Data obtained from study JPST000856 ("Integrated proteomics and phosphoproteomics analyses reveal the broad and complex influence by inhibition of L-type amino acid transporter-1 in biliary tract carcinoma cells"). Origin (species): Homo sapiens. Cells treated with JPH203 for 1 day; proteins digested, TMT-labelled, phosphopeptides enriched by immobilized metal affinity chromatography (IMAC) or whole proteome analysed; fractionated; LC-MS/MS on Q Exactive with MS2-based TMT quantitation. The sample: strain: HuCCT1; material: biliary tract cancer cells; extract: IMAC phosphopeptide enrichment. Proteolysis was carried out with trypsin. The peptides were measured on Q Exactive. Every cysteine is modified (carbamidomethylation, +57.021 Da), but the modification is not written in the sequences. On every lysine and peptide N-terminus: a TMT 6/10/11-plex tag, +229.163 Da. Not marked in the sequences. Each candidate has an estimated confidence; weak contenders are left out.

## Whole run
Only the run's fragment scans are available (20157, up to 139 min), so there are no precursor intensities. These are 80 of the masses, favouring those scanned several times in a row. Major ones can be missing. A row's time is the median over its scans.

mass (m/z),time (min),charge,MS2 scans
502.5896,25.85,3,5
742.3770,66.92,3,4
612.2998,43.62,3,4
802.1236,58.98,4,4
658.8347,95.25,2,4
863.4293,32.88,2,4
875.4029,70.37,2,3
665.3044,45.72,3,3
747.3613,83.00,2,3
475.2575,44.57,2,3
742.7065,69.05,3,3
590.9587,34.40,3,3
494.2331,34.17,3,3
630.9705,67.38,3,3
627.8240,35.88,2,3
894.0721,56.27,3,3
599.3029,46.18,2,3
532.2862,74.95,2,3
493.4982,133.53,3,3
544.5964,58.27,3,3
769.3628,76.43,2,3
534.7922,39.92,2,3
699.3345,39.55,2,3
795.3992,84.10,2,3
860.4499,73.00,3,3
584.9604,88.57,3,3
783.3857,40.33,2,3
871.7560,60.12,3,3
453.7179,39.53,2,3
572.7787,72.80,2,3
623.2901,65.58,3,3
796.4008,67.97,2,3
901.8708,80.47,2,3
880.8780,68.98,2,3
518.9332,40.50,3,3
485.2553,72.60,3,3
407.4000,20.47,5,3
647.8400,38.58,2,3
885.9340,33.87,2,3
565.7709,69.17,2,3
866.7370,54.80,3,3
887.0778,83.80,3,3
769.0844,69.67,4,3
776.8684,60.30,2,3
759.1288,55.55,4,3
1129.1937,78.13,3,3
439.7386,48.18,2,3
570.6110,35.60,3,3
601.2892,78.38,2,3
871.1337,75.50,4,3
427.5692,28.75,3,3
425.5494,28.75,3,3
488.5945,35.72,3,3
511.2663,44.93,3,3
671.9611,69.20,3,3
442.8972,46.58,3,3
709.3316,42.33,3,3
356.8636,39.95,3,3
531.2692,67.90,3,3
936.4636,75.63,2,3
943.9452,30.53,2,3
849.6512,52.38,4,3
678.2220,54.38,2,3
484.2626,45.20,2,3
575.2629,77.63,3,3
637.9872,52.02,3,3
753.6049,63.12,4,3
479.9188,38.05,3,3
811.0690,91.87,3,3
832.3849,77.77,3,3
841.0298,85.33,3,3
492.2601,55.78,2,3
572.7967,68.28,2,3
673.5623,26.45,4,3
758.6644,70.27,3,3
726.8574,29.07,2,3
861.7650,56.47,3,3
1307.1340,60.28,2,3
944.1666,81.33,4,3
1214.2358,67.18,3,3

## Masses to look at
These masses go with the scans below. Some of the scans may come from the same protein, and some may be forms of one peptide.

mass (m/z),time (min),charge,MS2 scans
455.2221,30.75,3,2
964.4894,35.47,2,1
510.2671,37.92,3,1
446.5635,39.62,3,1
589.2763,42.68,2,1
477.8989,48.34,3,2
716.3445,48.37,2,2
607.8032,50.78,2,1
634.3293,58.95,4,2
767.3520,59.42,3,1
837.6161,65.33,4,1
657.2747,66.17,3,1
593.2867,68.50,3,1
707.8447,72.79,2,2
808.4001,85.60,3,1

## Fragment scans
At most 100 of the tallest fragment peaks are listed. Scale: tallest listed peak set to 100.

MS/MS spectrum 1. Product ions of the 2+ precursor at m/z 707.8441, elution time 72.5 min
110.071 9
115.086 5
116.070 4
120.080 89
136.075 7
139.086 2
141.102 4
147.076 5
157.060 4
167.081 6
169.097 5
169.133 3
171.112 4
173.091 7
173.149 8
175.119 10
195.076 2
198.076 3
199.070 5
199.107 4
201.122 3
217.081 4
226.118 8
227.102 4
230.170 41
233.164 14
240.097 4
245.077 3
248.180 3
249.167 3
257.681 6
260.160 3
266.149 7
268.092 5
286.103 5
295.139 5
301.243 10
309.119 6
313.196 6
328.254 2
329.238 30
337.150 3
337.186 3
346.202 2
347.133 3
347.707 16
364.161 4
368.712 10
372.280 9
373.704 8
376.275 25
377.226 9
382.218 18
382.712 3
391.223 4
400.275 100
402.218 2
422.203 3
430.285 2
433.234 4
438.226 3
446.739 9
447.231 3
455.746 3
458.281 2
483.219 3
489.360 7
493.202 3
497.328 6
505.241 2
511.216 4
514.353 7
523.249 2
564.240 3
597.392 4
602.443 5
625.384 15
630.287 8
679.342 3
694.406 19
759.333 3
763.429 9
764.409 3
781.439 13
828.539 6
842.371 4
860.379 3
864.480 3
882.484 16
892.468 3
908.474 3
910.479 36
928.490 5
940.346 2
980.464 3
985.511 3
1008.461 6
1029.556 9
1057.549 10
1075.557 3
Possible sequences:
#1 VAPQS[Phospho]SEFIGA: strong
#2 VAPQSS[Phospho]EFIGA: very weak
Assignments for the first candidate: imm F = 120.080, int AP-CO = 141.102, y2 = 147.076, int AP = 169.097, int IG = 171.112, int SE-H2O = 199.070, int SE = 217.081, int PQ = 226.118, cleaved tag = 230.170, y3 = 260.160, a1 = 301.243, b1 = 329.238, a2 = 372.280, b2 = 400.275, b3 = 497.328, a4 = 597.392, b4 = 625.384, b5-H3PO4 = 694.406, b6-H3PO4 = 781.439, b7-H3PO4 = 910.479, a7 = 980.464, b7 = 1008.461, b8-H3PO4 = 1057.549

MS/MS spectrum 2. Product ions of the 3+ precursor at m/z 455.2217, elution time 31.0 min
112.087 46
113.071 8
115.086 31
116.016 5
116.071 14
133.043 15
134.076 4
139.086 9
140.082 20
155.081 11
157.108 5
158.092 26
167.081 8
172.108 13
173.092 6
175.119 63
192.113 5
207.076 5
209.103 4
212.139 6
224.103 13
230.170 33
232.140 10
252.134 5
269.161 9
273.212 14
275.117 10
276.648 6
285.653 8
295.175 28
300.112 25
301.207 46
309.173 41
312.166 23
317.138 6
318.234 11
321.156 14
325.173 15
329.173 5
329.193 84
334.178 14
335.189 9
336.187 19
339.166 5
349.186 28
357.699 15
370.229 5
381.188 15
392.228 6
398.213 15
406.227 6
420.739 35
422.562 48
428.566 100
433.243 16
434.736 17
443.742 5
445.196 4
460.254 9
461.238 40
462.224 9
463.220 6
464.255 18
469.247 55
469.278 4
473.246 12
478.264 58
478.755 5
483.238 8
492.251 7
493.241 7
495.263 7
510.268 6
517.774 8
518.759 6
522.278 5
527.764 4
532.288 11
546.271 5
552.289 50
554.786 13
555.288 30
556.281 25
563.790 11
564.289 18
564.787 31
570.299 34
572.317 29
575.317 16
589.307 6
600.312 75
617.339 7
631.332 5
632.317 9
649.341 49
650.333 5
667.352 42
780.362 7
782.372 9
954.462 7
Possible sequences:
#1 ACRPPGS[Phospho]PGR: very strong
Assignments: imm R-NH3 = 112.087, imm C(cam) = 133.043, int PG = 155.081, y1-H2O = 157.108, y1-NH3 = 158.092, y1 = 175.119, cleaved tag = 230.170, y2 = 232.140, int PPG = 252.134, a1 = 273.212, y6-H3PO4++ = 276.648, b1 = 301.207, b3++ = 309.173, y3-NH3 = 312.166, int CR = 317.138, y7-H3PO4++ = 325.173, y3 = 329.193, b4-NH3++ = 349.186, b4++ = 357.699, y4-H3PO4 = 398.213, b5++ = 406.227, precursor-H3PO4+++ = 422.562, a2 = 433.243, b6++ = 434.736, b2 = 461.238, b7-H3PO4++ = 469.247, y9-H3PO4++ = 483.238, b8-H3PO4++ = 517.774, y6-H3PO4 = 552.289, b3-NH3 = 600.312, b3 = 617.339, y7-H3PO4 = 649.341

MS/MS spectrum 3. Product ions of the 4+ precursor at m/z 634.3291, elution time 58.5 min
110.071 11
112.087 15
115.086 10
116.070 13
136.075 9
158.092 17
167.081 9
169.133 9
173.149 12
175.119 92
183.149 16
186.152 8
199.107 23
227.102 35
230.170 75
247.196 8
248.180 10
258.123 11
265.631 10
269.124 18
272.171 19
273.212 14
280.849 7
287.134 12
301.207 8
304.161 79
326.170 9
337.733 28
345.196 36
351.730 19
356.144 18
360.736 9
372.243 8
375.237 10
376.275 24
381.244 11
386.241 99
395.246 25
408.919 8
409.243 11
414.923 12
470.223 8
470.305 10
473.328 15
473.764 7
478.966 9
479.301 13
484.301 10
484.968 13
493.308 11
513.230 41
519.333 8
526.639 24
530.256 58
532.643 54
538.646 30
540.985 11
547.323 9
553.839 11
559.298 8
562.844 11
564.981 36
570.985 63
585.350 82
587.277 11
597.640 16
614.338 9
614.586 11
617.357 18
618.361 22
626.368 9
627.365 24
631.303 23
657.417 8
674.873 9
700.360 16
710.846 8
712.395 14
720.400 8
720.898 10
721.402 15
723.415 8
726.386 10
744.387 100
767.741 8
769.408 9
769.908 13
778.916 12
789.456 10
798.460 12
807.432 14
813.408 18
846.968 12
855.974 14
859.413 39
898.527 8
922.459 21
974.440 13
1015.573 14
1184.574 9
Possible sequences:
#1 DKS[Phospho]PVREPIDNLTPEER via the M+1 peak: strong
Assignments: imm R-NH3 = 112.087, y1-NH3 = 158.092, y1 = 175.119, cleaved tag = 230.170, y4++ = 265.631, y2-NH3 = 287.134, y2 = 304.161, int PID = 326.170, b1 = 345.196, b2++ = 351.730, int PEE = 356.144, b3-H3PO4++ = 386.241, b5-H3PO4++ = 484.301, y4-NH3 = 513.230, y4 = 530.256, b10+++ = 559.298, y5 = 631.303, y6 = 744.387, b10-H3PO4++ = 789.456

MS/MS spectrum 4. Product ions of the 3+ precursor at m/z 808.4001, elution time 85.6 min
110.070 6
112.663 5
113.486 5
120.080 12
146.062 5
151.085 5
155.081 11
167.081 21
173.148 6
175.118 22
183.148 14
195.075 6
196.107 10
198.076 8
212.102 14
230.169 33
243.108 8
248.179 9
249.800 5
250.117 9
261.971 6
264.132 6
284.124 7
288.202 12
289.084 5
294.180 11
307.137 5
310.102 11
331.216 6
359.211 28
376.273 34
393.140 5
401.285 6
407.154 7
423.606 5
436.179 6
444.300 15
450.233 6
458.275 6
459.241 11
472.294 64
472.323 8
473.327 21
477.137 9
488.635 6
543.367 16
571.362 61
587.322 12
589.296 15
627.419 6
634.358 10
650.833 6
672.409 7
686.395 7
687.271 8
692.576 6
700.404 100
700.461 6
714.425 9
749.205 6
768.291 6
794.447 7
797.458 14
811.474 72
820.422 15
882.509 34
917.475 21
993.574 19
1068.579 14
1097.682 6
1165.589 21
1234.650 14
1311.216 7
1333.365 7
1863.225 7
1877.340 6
Possible sequences:
#1 ELVEPLT[Phospho]PS[Phospho]GEAPNQALLR: very strong
Assignments: y1 = 175.118, int PN = 212.102, cleaved tag = 230.169, int NQ = 243.108, y2 = 288.202, a1 = 331.216, b1 = 359.211, y3 = 401.285, a2 = 444.300, b2 = 472.294, y4 = 472.323, a3 = 543.367, b3 = 571.362, a4 = 672.409, b4 = 700.404, y6 = 714.425, y7-NH3 = 794.447, b5 = 797.458, y7 = 811.474, y8 = 882.509, b7-H3PO4 = 993.574, y10 = 1068.579, y12-H3PO4 = 1234.650

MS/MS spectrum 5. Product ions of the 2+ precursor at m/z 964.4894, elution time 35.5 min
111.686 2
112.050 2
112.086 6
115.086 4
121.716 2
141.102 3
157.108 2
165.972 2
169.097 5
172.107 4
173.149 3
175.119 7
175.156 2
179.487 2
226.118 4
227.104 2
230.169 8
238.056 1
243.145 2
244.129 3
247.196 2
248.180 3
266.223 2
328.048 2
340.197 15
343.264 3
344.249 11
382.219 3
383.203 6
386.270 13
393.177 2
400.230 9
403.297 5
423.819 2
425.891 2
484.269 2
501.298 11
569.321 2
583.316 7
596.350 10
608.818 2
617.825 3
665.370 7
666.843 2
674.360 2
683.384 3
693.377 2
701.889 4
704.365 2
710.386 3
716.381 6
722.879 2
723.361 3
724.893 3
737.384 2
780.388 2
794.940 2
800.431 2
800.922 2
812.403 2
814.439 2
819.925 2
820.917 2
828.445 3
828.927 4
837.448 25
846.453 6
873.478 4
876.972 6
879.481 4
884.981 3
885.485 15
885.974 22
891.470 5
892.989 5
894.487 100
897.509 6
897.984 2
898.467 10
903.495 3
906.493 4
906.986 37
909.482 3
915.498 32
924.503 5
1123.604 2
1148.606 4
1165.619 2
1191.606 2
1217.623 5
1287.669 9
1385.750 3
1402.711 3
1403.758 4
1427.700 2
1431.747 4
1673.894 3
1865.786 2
Possible sequences:
#1 RDAGGPRPES[Phospho]PVPAGR: strong
Assignments: imm R-NH3 = 112.086, y1-H2O = 157.108, y1 = 175.119, int PAG = 226.118, cleaved tag = 230.169, y4-H2O = 382.219, y4-NH3 = 383.203, b1 = 386.270, y4 = 400.230, b2-NH3 = 484.269, b2 = 501.298, b9++ = 583.316, y6 = 596.350, b10-H3PO4++ = 617.825, y7-H3PO4 = 665.370, b15-H3PO4++ = 828.445, y9-H3PO4 = 891.470, precursor-H3PO4++ = 915.498, b9-NH3 = 1148.606, b9 = 1165.619

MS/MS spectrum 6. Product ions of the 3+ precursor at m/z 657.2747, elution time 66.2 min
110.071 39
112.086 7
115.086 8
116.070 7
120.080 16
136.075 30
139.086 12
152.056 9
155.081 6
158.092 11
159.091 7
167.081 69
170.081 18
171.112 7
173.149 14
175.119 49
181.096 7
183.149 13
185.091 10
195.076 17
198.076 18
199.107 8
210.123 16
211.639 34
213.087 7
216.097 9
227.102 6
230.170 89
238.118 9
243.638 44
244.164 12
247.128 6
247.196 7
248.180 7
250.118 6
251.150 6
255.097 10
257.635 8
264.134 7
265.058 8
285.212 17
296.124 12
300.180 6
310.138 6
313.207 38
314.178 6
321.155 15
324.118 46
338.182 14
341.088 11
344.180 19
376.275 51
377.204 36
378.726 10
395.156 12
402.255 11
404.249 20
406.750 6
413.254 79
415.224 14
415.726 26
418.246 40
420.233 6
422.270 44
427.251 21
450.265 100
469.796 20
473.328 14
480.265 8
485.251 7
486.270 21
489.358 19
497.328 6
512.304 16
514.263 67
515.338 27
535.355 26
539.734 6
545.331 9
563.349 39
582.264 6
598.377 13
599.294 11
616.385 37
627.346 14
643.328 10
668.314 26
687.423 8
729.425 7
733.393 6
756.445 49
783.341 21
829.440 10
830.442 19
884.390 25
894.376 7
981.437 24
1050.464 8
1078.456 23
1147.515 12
Possible sequences:
#1 M[Oxidation]HLPS[Phospho]PTDS[Phospho]NFYR: very strong
Assignments: imm H = 110.071, imm R-NH3 = 112.086, imm F = 120.080, imm Y = 136.075, y1-NH3 = 158.092, y1 = 175.119, cleaved tag = 230.170, b2++ = 257.635, b3++ = 314.178, y2-NH3 = 321.155, y2 = 338.182, b1 = 377.204, b2-CH4SO = 450.265, y3 = 485.251, a2 = 486.270, b2 = 514.263, b3-CH4SO = 563.349, y4-NH3 = 582.264, y4 = 599.294, b3 = 627.346, y5-H3PO4 = 668.314, y6-H3PO4 = 783.341, y7-H3PO4 = 884.390, y8-H3PO4 = 981.437

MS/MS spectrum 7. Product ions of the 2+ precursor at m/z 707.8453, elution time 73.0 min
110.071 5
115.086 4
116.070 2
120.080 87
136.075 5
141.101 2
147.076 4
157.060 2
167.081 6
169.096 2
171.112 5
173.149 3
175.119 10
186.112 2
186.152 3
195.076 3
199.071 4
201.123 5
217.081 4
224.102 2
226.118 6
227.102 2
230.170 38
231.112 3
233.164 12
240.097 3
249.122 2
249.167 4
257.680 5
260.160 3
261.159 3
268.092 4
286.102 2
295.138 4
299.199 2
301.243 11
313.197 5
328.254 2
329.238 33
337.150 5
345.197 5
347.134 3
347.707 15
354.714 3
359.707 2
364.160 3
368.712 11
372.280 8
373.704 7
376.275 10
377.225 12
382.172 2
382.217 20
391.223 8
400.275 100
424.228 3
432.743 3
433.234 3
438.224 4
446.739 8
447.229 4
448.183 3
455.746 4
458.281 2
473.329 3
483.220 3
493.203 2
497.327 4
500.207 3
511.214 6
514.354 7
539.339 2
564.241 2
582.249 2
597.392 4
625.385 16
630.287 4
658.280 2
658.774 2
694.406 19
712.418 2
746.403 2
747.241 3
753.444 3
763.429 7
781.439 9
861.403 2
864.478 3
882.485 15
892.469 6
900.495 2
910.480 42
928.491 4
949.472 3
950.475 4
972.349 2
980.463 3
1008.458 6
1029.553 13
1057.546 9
Same precursor as scan 1. A modification may sit on another residue here, which would move the fragments between the two sites. Shared peaks include that scan's b1, b2, b3, b4, b7, y2 and y3.
Possible sequences:
#1 VAPQSS[Phospho]EFIGA: moderate
#2 VAPQS[Phospho]SEFIGA: very weak
Assignments for the first candidate: imm F = 120.080, int AP-CO = 141.101, y2 = 147.076, int AP = 169.096, int IG = 171.112, int PQ = 226.118, cleaved tag = 230.170, int FI-CO = 233.164, y3 = 260.160, int FI = 261.159, a1 = 301.243, b1 = 329.238, a2 = 372.280, b2 = 400.275, b3 = 497.327, a4 = 597.392, b4 = 625.385, b5-H2O = 694.406, b5 = 712.418, b6-H3PO4 = 781.439, b6-H2O = 861.403, b7-H3PO4 = 910.480, a7 = 980.463, b7 = 1008.458, b8-H3PO4 = 1057.546

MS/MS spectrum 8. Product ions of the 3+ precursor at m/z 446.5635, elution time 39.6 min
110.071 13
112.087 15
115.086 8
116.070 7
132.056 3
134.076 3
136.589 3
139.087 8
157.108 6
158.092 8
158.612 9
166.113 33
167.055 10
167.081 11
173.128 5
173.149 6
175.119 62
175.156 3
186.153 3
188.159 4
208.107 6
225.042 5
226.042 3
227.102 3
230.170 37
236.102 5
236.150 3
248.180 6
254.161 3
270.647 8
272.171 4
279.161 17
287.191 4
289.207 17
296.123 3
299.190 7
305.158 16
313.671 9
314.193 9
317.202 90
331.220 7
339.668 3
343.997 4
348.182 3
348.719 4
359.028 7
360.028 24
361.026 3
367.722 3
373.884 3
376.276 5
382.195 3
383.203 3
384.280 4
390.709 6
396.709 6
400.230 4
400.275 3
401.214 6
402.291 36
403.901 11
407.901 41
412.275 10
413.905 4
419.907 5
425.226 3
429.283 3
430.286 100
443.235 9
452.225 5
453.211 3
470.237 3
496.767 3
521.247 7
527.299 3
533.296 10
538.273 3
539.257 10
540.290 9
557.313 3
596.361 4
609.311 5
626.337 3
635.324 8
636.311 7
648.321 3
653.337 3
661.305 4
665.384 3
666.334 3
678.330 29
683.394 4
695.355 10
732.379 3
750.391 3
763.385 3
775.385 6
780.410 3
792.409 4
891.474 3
Possible sequences:
#1 SLPSS[Phospho]PERR: strong
Assignments: imm R-NH3 = 112.087, y1-H2O = 157.108, y1-NH3 = 158.092, y2++ = 166.113, y1 = 175.119, int PE = 227.102, cleaved tag = 230.170, y4-NH3++ = 270.647, y4++ = 279.161, a1 = 289.207, y5-H3PO4++ = 313.671, y2-NH3 = 314.193, b1 = 317.202, y2 = 331.220, int PER = 383.203, a2 = 402.291, b2-H2O = 412.275, precursor-H3PO4+++ = 413.905, b2 = 430.286, y3-NH3 = 443.235, b8-H3PO4++ = 533.296, y4-NH3 = 540.290, y4 = 557.313, b4-H2O = 596.361, y5-H3PO4 = 626.337, b5-H3PO4 = 683.394

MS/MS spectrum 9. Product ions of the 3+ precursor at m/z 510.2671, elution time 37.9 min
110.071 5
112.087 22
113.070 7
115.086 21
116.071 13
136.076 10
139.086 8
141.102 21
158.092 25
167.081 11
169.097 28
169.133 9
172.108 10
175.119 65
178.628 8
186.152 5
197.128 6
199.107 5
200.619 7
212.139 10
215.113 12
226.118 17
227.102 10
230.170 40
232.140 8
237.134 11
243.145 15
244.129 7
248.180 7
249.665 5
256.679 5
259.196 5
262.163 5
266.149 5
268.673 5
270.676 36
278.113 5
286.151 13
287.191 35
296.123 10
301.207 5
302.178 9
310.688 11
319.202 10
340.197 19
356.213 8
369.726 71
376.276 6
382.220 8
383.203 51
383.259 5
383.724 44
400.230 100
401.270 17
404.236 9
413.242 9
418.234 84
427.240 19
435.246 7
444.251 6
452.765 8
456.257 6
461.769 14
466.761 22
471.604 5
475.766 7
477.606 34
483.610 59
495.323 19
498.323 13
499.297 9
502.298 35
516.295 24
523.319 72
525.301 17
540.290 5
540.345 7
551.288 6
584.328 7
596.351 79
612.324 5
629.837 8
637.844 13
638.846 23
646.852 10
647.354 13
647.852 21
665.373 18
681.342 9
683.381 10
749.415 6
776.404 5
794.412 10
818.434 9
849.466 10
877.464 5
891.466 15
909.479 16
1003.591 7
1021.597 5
Relative to scan 5, this peptide measures about 399.18 Da lighter. Recurring here: that scan's y1, y4 and y6. Shifted by that mass, divided by the ion's charge: scan 5's b9++ to 383.724 (b5++ here).
Possible sequences:
#1 GPRPES[Phospho]PVPAGR: very strong
Assignments: imm R-NH3 = 112.087, int PA-CO = 141.102, y1-NH3 = 158.092, int PA = 169.097, int PV-CO = 169.133, y1 = 175.119, int PV = 197.128, int PE-CO = 199.107, y4++ = 200.619, y2-NH3 = 215.113, int PAG = 226.118, int PE = 227.102, cleaved tag = 230.170, y2 = 232.140, a1 = 259.196, b3-NH3++ = 262.163, b3++ = 270.676, y3-NH3 = 286.151, b1 = 287.191, b4-NH3++ = 310.688, b4++ = 319.202, y4-H2O = 382.220, y4-NH3 = 383.203, b5++ = 383.724, y4 = 400.230, b6-H3PO4++ = 418.234, b7-H3PO4++ = 466.761, precursor-H3PO4+++ = 477.606, y5 = 499.297, b8-H3PO4++ = 516.295, b3-NH3 = 523.319, b3 = 540.345, y6 = 596.351, y7-H3PO4 = 665.373, b5-NH3 = 749.415, y8-H3PO4 = 794.412, y9-H3PO4 = 891.466

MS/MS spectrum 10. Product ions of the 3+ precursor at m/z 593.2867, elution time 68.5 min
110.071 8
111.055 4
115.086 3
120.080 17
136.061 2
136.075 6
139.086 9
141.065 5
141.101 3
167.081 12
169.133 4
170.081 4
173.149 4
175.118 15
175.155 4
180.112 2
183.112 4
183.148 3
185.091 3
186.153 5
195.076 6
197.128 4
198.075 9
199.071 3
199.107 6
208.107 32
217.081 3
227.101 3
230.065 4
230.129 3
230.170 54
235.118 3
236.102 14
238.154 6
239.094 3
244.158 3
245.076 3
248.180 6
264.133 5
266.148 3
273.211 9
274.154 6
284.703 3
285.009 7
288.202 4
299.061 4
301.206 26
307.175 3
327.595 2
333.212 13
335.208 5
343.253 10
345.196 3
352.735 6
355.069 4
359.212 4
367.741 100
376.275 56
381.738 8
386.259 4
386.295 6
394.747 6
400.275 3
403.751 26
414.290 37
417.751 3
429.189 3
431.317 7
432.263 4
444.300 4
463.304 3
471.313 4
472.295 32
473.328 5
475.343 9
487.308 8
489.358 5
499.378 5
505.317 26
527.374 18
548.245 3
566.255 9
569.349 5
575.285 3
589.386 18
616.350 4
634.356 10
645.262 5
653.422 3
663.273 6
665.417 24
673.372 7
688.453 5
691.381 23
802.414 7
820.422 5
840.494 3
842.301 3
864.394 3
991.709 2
Possible sequences:
#1 ALLS[Phospho]S[Phospho]PEGEEK: very strong
Assignments: cleaved tag = 230.170, y2-H2O++ = 244.158, a1 = 273.211, b1 = 301.206, y1 = 376.275, a2 = 386.295, b2 = 414.290, y2-H2O = 487.308, a3 = 499.378, y2 = 505.317, b3 = 527.374, y3-H2O = 616.350, y3 = 634.356, y4-H2O = 673.372, y4 = 691.381, y5-H2O = 802.414, y5 = 820.422

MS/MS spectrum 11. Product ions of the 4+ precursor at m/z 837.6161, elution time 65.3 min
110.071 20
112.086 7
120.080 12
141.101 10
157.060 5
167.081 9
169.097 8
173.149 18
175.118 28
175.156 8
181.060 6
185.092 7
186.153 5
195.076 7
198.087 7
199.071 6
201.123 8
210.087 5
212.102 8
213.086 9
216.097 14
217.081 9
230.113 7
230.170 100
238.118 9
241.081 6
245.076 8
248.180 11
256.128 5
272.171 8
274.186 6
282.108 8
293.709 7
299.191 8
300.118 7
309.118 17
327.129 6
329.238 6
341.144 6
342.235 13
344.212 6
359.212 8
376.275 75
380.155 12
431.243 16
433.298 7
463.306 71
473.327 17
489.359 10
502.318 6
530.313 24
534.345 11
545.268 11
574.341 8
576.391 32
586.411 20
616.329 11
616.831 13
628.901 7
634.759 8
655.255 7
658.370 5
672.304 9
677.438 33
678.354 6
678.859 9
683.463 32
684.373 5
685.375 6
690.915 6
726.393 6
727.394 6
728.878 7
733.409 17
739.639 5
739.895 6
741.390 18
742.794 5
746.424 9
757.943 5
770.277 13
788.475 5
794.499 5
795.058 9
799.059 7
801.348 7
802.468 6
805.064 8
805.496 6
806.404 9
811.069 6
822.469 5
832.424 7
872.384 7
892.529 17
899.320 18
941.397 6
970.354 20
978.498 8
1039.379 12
Possible sequences:
#1 NSVQS[Phospho]GES[Phospho]DS[Phospho]DEEEESKEPPIK: strong
Assignments: cleaved tag = 230.170, y3++ = 293.709, y4++ = 342.235, b1 = 344.212, y1 = 376.275, b2 = 431.243, y2 = 489.359, a3 = 502.318, b3 = 530.313, int ESK = 574.341, y3 = 586.411, y7++ = 628.901, b4 = 658.370, y4 = 683.463, b5-H3PO4 = 727.394, y9++ = 757.943, y5-H2O = 794.499, y10++ = 822.469

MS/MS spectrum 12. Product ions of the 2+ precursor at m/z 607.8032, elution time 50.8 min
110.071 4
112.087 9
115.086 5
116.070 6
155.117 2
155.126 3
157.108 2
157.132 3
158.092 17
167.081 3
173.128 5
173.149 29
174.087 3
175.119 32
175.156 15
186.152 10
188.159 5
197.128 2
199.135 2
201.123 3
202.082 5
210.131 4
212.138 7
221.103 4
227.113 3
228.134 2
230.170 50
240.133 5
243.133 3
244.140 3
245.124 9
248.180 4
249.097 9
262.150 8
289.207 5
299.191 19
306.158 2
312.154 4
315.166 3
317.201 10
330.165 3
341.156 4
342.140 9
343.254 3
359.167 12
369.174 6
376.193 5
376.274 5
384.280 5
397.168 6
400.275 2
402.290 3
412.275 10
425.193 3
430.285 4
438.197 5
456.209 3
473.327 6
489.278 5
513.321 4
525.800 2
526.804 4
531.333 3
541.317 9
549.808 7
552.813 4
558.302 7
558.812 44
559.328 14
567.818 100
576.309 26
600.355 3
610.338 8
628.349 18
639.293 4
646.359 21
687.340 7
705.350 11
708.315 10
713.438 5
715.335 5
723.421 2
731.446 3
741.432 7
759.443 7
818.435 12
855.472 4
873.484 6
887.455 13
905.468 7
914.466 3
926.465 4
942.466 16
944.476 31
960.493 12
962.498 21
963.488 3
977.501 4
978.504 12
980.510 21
Possible sequences:
#1 S[Phospho]LESINSR: very strong
Assignments: imm R-NH3 = 112.087, y1-H2O = 157.108, y1-NH3 = 158.092, y1 = 175.119, cleaved tag = 230.170, y2-H2O = 244.140, y2-NH3 = 245.124, y2 = 262.150, int LES-H2O = 312.154, int SIN = 315.166, int LES = 330.165, y3-NH3 = 359.167, a1 = 369.174, y3 = 376.193, b1 = 397.168, b2-H3PO4 = 412.275, y4 = 489.278, b3-H3PO4 = 541.317, y5-H2O = 558.302, precursor-H3PO4++ = 558.812, y5 = 576.309, b4-H3PO4 = 628.349, b3 = 639.293, y6-H2O = 687.340, y6 = 705.350, b4-H2O = 708.315, b5-H3PO4 = 741.432, y7 = 818.435, b6-H3PO4 = 855.472

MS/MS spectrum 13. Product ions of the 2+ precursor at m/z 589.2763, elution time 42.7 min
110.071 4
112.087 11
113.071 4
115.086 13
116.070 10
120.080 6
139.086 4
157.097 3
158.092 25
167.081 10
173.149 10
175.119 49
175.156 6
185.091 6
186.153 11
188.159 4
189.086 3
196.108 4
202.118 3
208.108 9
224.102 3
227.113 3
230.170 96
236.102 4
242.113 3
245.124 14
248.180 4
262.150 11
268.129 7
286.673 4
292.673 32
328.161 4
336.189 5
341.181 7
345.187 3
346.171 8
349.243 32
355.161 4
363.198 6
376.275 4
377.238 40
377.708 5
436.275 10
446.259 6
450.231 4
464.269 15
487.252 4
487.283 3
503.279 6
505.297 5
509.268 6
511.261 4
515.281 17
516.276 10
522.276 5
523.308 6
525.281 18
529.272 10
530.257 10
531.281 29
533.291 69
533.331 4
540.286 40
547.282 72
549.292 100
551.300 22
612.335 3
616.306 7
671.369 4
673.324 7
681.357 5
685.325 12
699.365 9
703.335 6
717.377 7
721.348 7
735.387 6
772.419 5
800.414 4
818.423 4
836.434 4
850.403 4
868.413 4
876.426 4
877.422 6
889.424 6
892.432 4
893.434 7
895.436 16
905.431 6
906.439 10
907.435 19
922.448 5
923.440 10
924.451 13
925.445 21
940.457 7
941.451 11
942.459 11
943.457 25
Possible sequences:
#1 FSS[Phospho]PSTSR: very strong
Assignments: imm R-NH3 = 112.087, imm F = 120.080, y1-NH3 = 158.092, y1 = 175.119, cleaved tag = 230.170, y2-NH3 = 245.124, y2 = 262.150, y3-H2O = 345.187, y3-NH3 = 346.171, a1 = 349.243, y3 = 363.198, b1 = 377.238, a2 = 436.275, b2-H2O = 446.259, y4 = 450.231, b2 = 464.269, y5-H2O = 529.272, y5-NH3 = 530.257, b3-H3PO4 = 533.291, precursor-H3PO4++ = 540.286, y5 = 547.282, y6-H3PO4 = 616.306, y7-H3PO4 = 703.335, b5-H3PO4 = 717.377, b6-H3PO4 = 818.423

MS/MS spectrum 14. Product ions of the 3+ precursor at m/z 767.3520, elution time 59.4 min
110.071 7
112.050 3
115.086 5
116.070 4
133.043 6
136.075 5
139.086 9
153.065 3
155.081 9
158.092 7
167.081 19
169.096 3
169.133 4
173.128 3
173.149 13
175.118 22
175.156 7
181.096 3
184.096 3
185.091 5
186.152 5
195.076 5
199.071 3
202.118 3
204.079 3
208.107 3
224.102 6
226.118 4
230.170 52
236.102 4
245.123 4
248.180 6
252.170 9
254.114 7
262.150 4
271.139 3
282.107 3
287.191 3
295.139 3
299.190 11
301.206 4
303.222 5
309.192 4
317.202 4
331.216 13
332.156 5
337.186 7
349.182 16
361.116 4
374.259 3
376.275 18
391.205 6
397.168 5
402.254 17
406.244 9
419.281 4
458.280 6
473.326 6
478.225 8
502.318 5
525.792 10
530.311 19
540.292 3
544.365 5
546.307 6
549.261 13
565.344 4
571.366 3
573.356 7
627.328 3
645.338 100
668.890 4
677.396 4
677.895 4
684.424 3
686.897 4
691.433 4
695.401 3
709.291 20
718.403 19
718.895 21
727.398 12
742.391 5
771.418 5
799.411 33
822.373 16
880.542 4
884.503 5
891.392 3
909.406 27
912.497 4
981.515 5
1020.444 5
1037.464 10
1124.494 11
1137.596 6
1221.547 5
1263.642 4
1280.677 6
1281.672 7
Possible sequences:
#1 TAQDPGIS[Phospho]PSQSLCAESSR: very strong
Assignments: imm C(cam) = 133.043, int PG = 155.081, y1-NH3 = 158.092, int PS-H2O = 167.081, y1 = 175.118, int PS = 185.091, cleaved tag = 230.170, y2-NH3 = 245.123, y2 = 262.150, a1 = 303.222, b1 = 331.216, y3-NH3 = 332.156, y3 = 349.182, int CAE = 361.116, a2 = 374.259, b2 = 402.254, y4 = 478.225, a3 = 502.318, b3 = 530.311, y5 = 549.261, b4-H2O = 627.328, b4 = 645.338, y6 = 709.291, b5 = 742.391, a6 = 771.418, b6 = 799.411, y7 = 822.373, a7 = 884.503, y8-H2O = 891.392, y8 = 909.406, b7 = 912.497, b8-H3PO4 = 981.515, y9-NH3 = 1020.444, y9 = 1037.464, y10 = 1124.494, y11 = 1221.547

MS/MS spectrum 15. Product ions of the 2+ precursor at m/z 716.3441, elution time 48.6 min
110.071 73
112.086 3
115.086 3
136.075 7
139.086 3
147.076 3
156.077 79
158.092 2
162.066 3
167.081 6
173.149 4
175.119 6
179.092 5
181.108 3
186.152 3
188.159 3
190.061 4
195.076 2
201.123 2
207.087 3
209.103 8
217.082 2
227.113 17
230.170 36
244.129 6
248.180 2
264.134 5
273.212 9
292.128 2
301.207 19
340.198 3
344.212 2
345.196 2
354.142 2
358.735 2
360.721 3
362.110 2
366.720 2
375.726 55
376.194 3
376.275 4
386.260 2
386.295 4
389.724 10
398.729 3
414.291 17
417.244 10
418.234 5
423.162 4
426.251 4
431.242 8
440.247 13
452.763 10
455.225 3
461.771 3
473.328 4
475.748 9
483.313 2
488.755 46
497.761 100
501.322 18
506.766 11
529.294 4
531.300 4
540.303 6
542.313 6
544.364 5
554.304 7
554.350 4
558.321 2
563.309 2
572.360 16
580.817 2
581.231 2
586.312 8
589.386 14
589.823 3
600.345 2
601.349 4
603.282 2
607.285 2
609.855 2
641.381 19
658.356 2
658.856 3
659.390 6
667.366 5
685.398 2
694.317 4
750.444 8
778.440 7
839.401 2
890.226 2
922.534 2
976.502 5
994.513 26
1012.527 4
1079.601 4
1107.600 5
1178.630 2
Possible sequences:
#1 ALSASHT[Phospho]DLAH: strong
Assignments: imm H = 110.071, y1 = 156.077, int LS = 201.123, y2-H2O = 209.103, y2 = 227.113, cleaved tag = 230.170, a1 = 273.212, b1 = 301.207, y3 = 340.198, a2 = 386.295, b6-H2O++ = 389.724, b6++ = 398.729, b2 = 414.291, b7-H3PO4++ = 440.247, y4 = 455.225, a3 = 473.328, b3-H2O = 483.313, b8-H3PO4++ = 497.761, b3 = 501.322, a4 = 544.364, b9-H3PO4++ = 554.304, b4-H2O = 554.350, b4 = 572.360, b10-H3PO4++ = 589.823, b5-H2O = 641.381, b5 = 659.390, b6-H2O = 778.440, b8-H3PO4 = 994.513, b9-H3PO4 = 1107.600, b10-H3PO4 = 1178.630

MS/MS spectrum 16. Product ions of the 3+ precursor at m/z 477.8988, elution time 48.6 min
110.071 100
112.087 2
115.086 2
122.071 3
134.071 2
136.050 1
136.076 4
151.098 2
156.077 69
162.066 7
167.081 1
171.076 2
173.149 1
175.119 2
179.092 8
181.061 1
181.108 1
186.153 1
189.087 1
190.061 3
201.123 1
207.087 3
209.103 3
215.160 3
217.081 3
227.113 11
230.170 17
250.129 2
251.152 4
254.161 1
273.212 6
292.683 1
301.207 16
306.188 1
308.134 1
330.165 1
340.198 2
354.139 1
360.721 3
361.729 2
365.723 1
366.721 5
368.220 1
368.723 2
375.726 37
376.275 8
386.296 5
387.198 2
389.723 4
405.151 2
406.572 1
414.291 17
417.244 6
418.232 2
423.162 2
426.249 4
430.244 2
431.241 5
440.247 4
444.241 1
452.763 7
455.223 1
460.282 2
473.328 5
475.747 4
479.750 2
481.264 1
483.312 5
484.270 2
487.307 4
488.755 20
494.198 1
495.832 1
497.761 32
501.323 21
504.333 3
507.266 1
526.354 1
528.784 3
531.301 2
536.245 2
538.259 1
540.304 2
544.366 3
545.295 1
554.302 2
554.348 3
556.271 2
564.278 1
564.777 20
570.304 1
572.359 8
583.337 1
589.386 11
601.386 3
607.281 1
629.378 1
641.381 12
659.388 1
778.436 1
Same neutral mass as scan 15, in a different charge state and at about the same time. A modification may sit on another residue here, which would move the fragments between the two sites. The peaks in common include that scan's b1, b2, b3, b4, y1, y2, y3 and y4.
Possible sequences:
#1 ALSAS[Phospho]HTDLAH: strong
Assignments: imm H = 110.071, y1 = 156.077, int TD-CO = 189.087, int LS = 201.123, y2-H2O = 209.103, int TD = 217.081, y2 = 227.113, cleaved tag = 230.170, a1 = 273.212, b1 = 301.207, int TDL = 330.165, y3 = 340.198, int HTD = 354.139, a2 = 386.296, b6-H3PO4++ = 389.723, b2 = 414.291, b7-H3PO4++ = 440.247, y4 = 455.223, a3 = 473.328, b3-H2O = 483.312, b8-H3PO4++ = 497.761, b3 = 501.323, y5-H2O = 538.259, a4 = 544.366, b9-H3PO4++ = 554.302, b4-H2O = 554.348, y5 = 556.271, b4 = 572.359, b5-H3PO4 = 641.381, b6-H3PO4 = 778.436

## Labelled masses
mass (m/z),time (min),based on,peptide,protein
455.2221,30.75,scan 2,ACRPPGS[Phospho]PGR,PPP1R3D
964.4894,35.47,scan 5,RDAGGPRPES[Phospho]PVPAGR,PTDSS2
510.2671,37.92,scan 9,GPRPES[Phospho]PVPAGR,PTDSS2
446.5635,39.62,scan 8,SLPSS[Phospho]PERR,PPP1R3D
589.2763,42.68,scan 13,FSS[Phospho]PSTSR,EGFR
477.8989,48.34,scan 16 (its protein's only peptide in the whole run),ALSAS[Phospho]HTDLAH,KLC1 (or a close relative) (rests on one peptide)
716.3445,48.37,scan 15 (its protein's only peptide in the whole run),ALSASHT[Phospho]DLAH,KLC1 (or a close relative) (rests on one peptide)
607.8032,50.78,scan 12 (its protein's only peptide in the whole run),S[Phospho]LESINSR,RPL30 (rests on one peptide)
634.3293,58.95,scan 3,DKS[Phospho]PVREPIDNLTPEER via the M+1 peak,RBM39
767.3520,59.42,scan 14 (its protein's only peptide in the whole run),TAQDPGIS[Phospho]PSQSLCAESSR,CCM2 (rests on one peptide)
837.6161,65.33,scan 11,NSVQS[Phospho]GES[Phospho]DS[Phospho]DEEEESKEPPIK,MYCBP2
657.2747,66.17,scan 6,M[Oxidation]HLPS[Phospho]PTDS[Phospho]NFYR,EGFR
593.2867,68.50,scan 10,ALLS[Phospho]S[Phospho]PEGEEK,MYCBP2
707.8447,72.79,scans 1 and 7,VAPQS[Phospho]SEFIGA (site uncertain),EGFR
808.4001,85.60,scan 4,ELVEPLT[Phospho]PS[Phospho]GEAPNQALLR,EGFR

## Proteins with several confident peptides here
- Scans 1, 4, 6, 7 and 13: 4 peptides of Epidermal growth factor receptor (EGFR, P00533). These scans cover residues 687-705, 987-999, 1024-1031 and 1200-1210 of its 1210 residues.
- Scans 2 and 8: 2 peptides of Protein phosphatase 1 regulatory subunit 3D (PPP1R3D, O95685). These scans cover residues 40-49 and 74-82 of its 299 residues.
- Scans 5 and 9: 2 peptides of Phosphatidylserine synthase 2 (PTDSS2, Q9BVG9). These scans cover residues 7-22 of its 487 residues.
- Scans 10 and 11: 2 peptides of E3 ubiquitin-protein ligase MYCBP2 (MYCBP2, O75592). These scans cover residues 174-195 and 3928-3938 of its 4678 residues.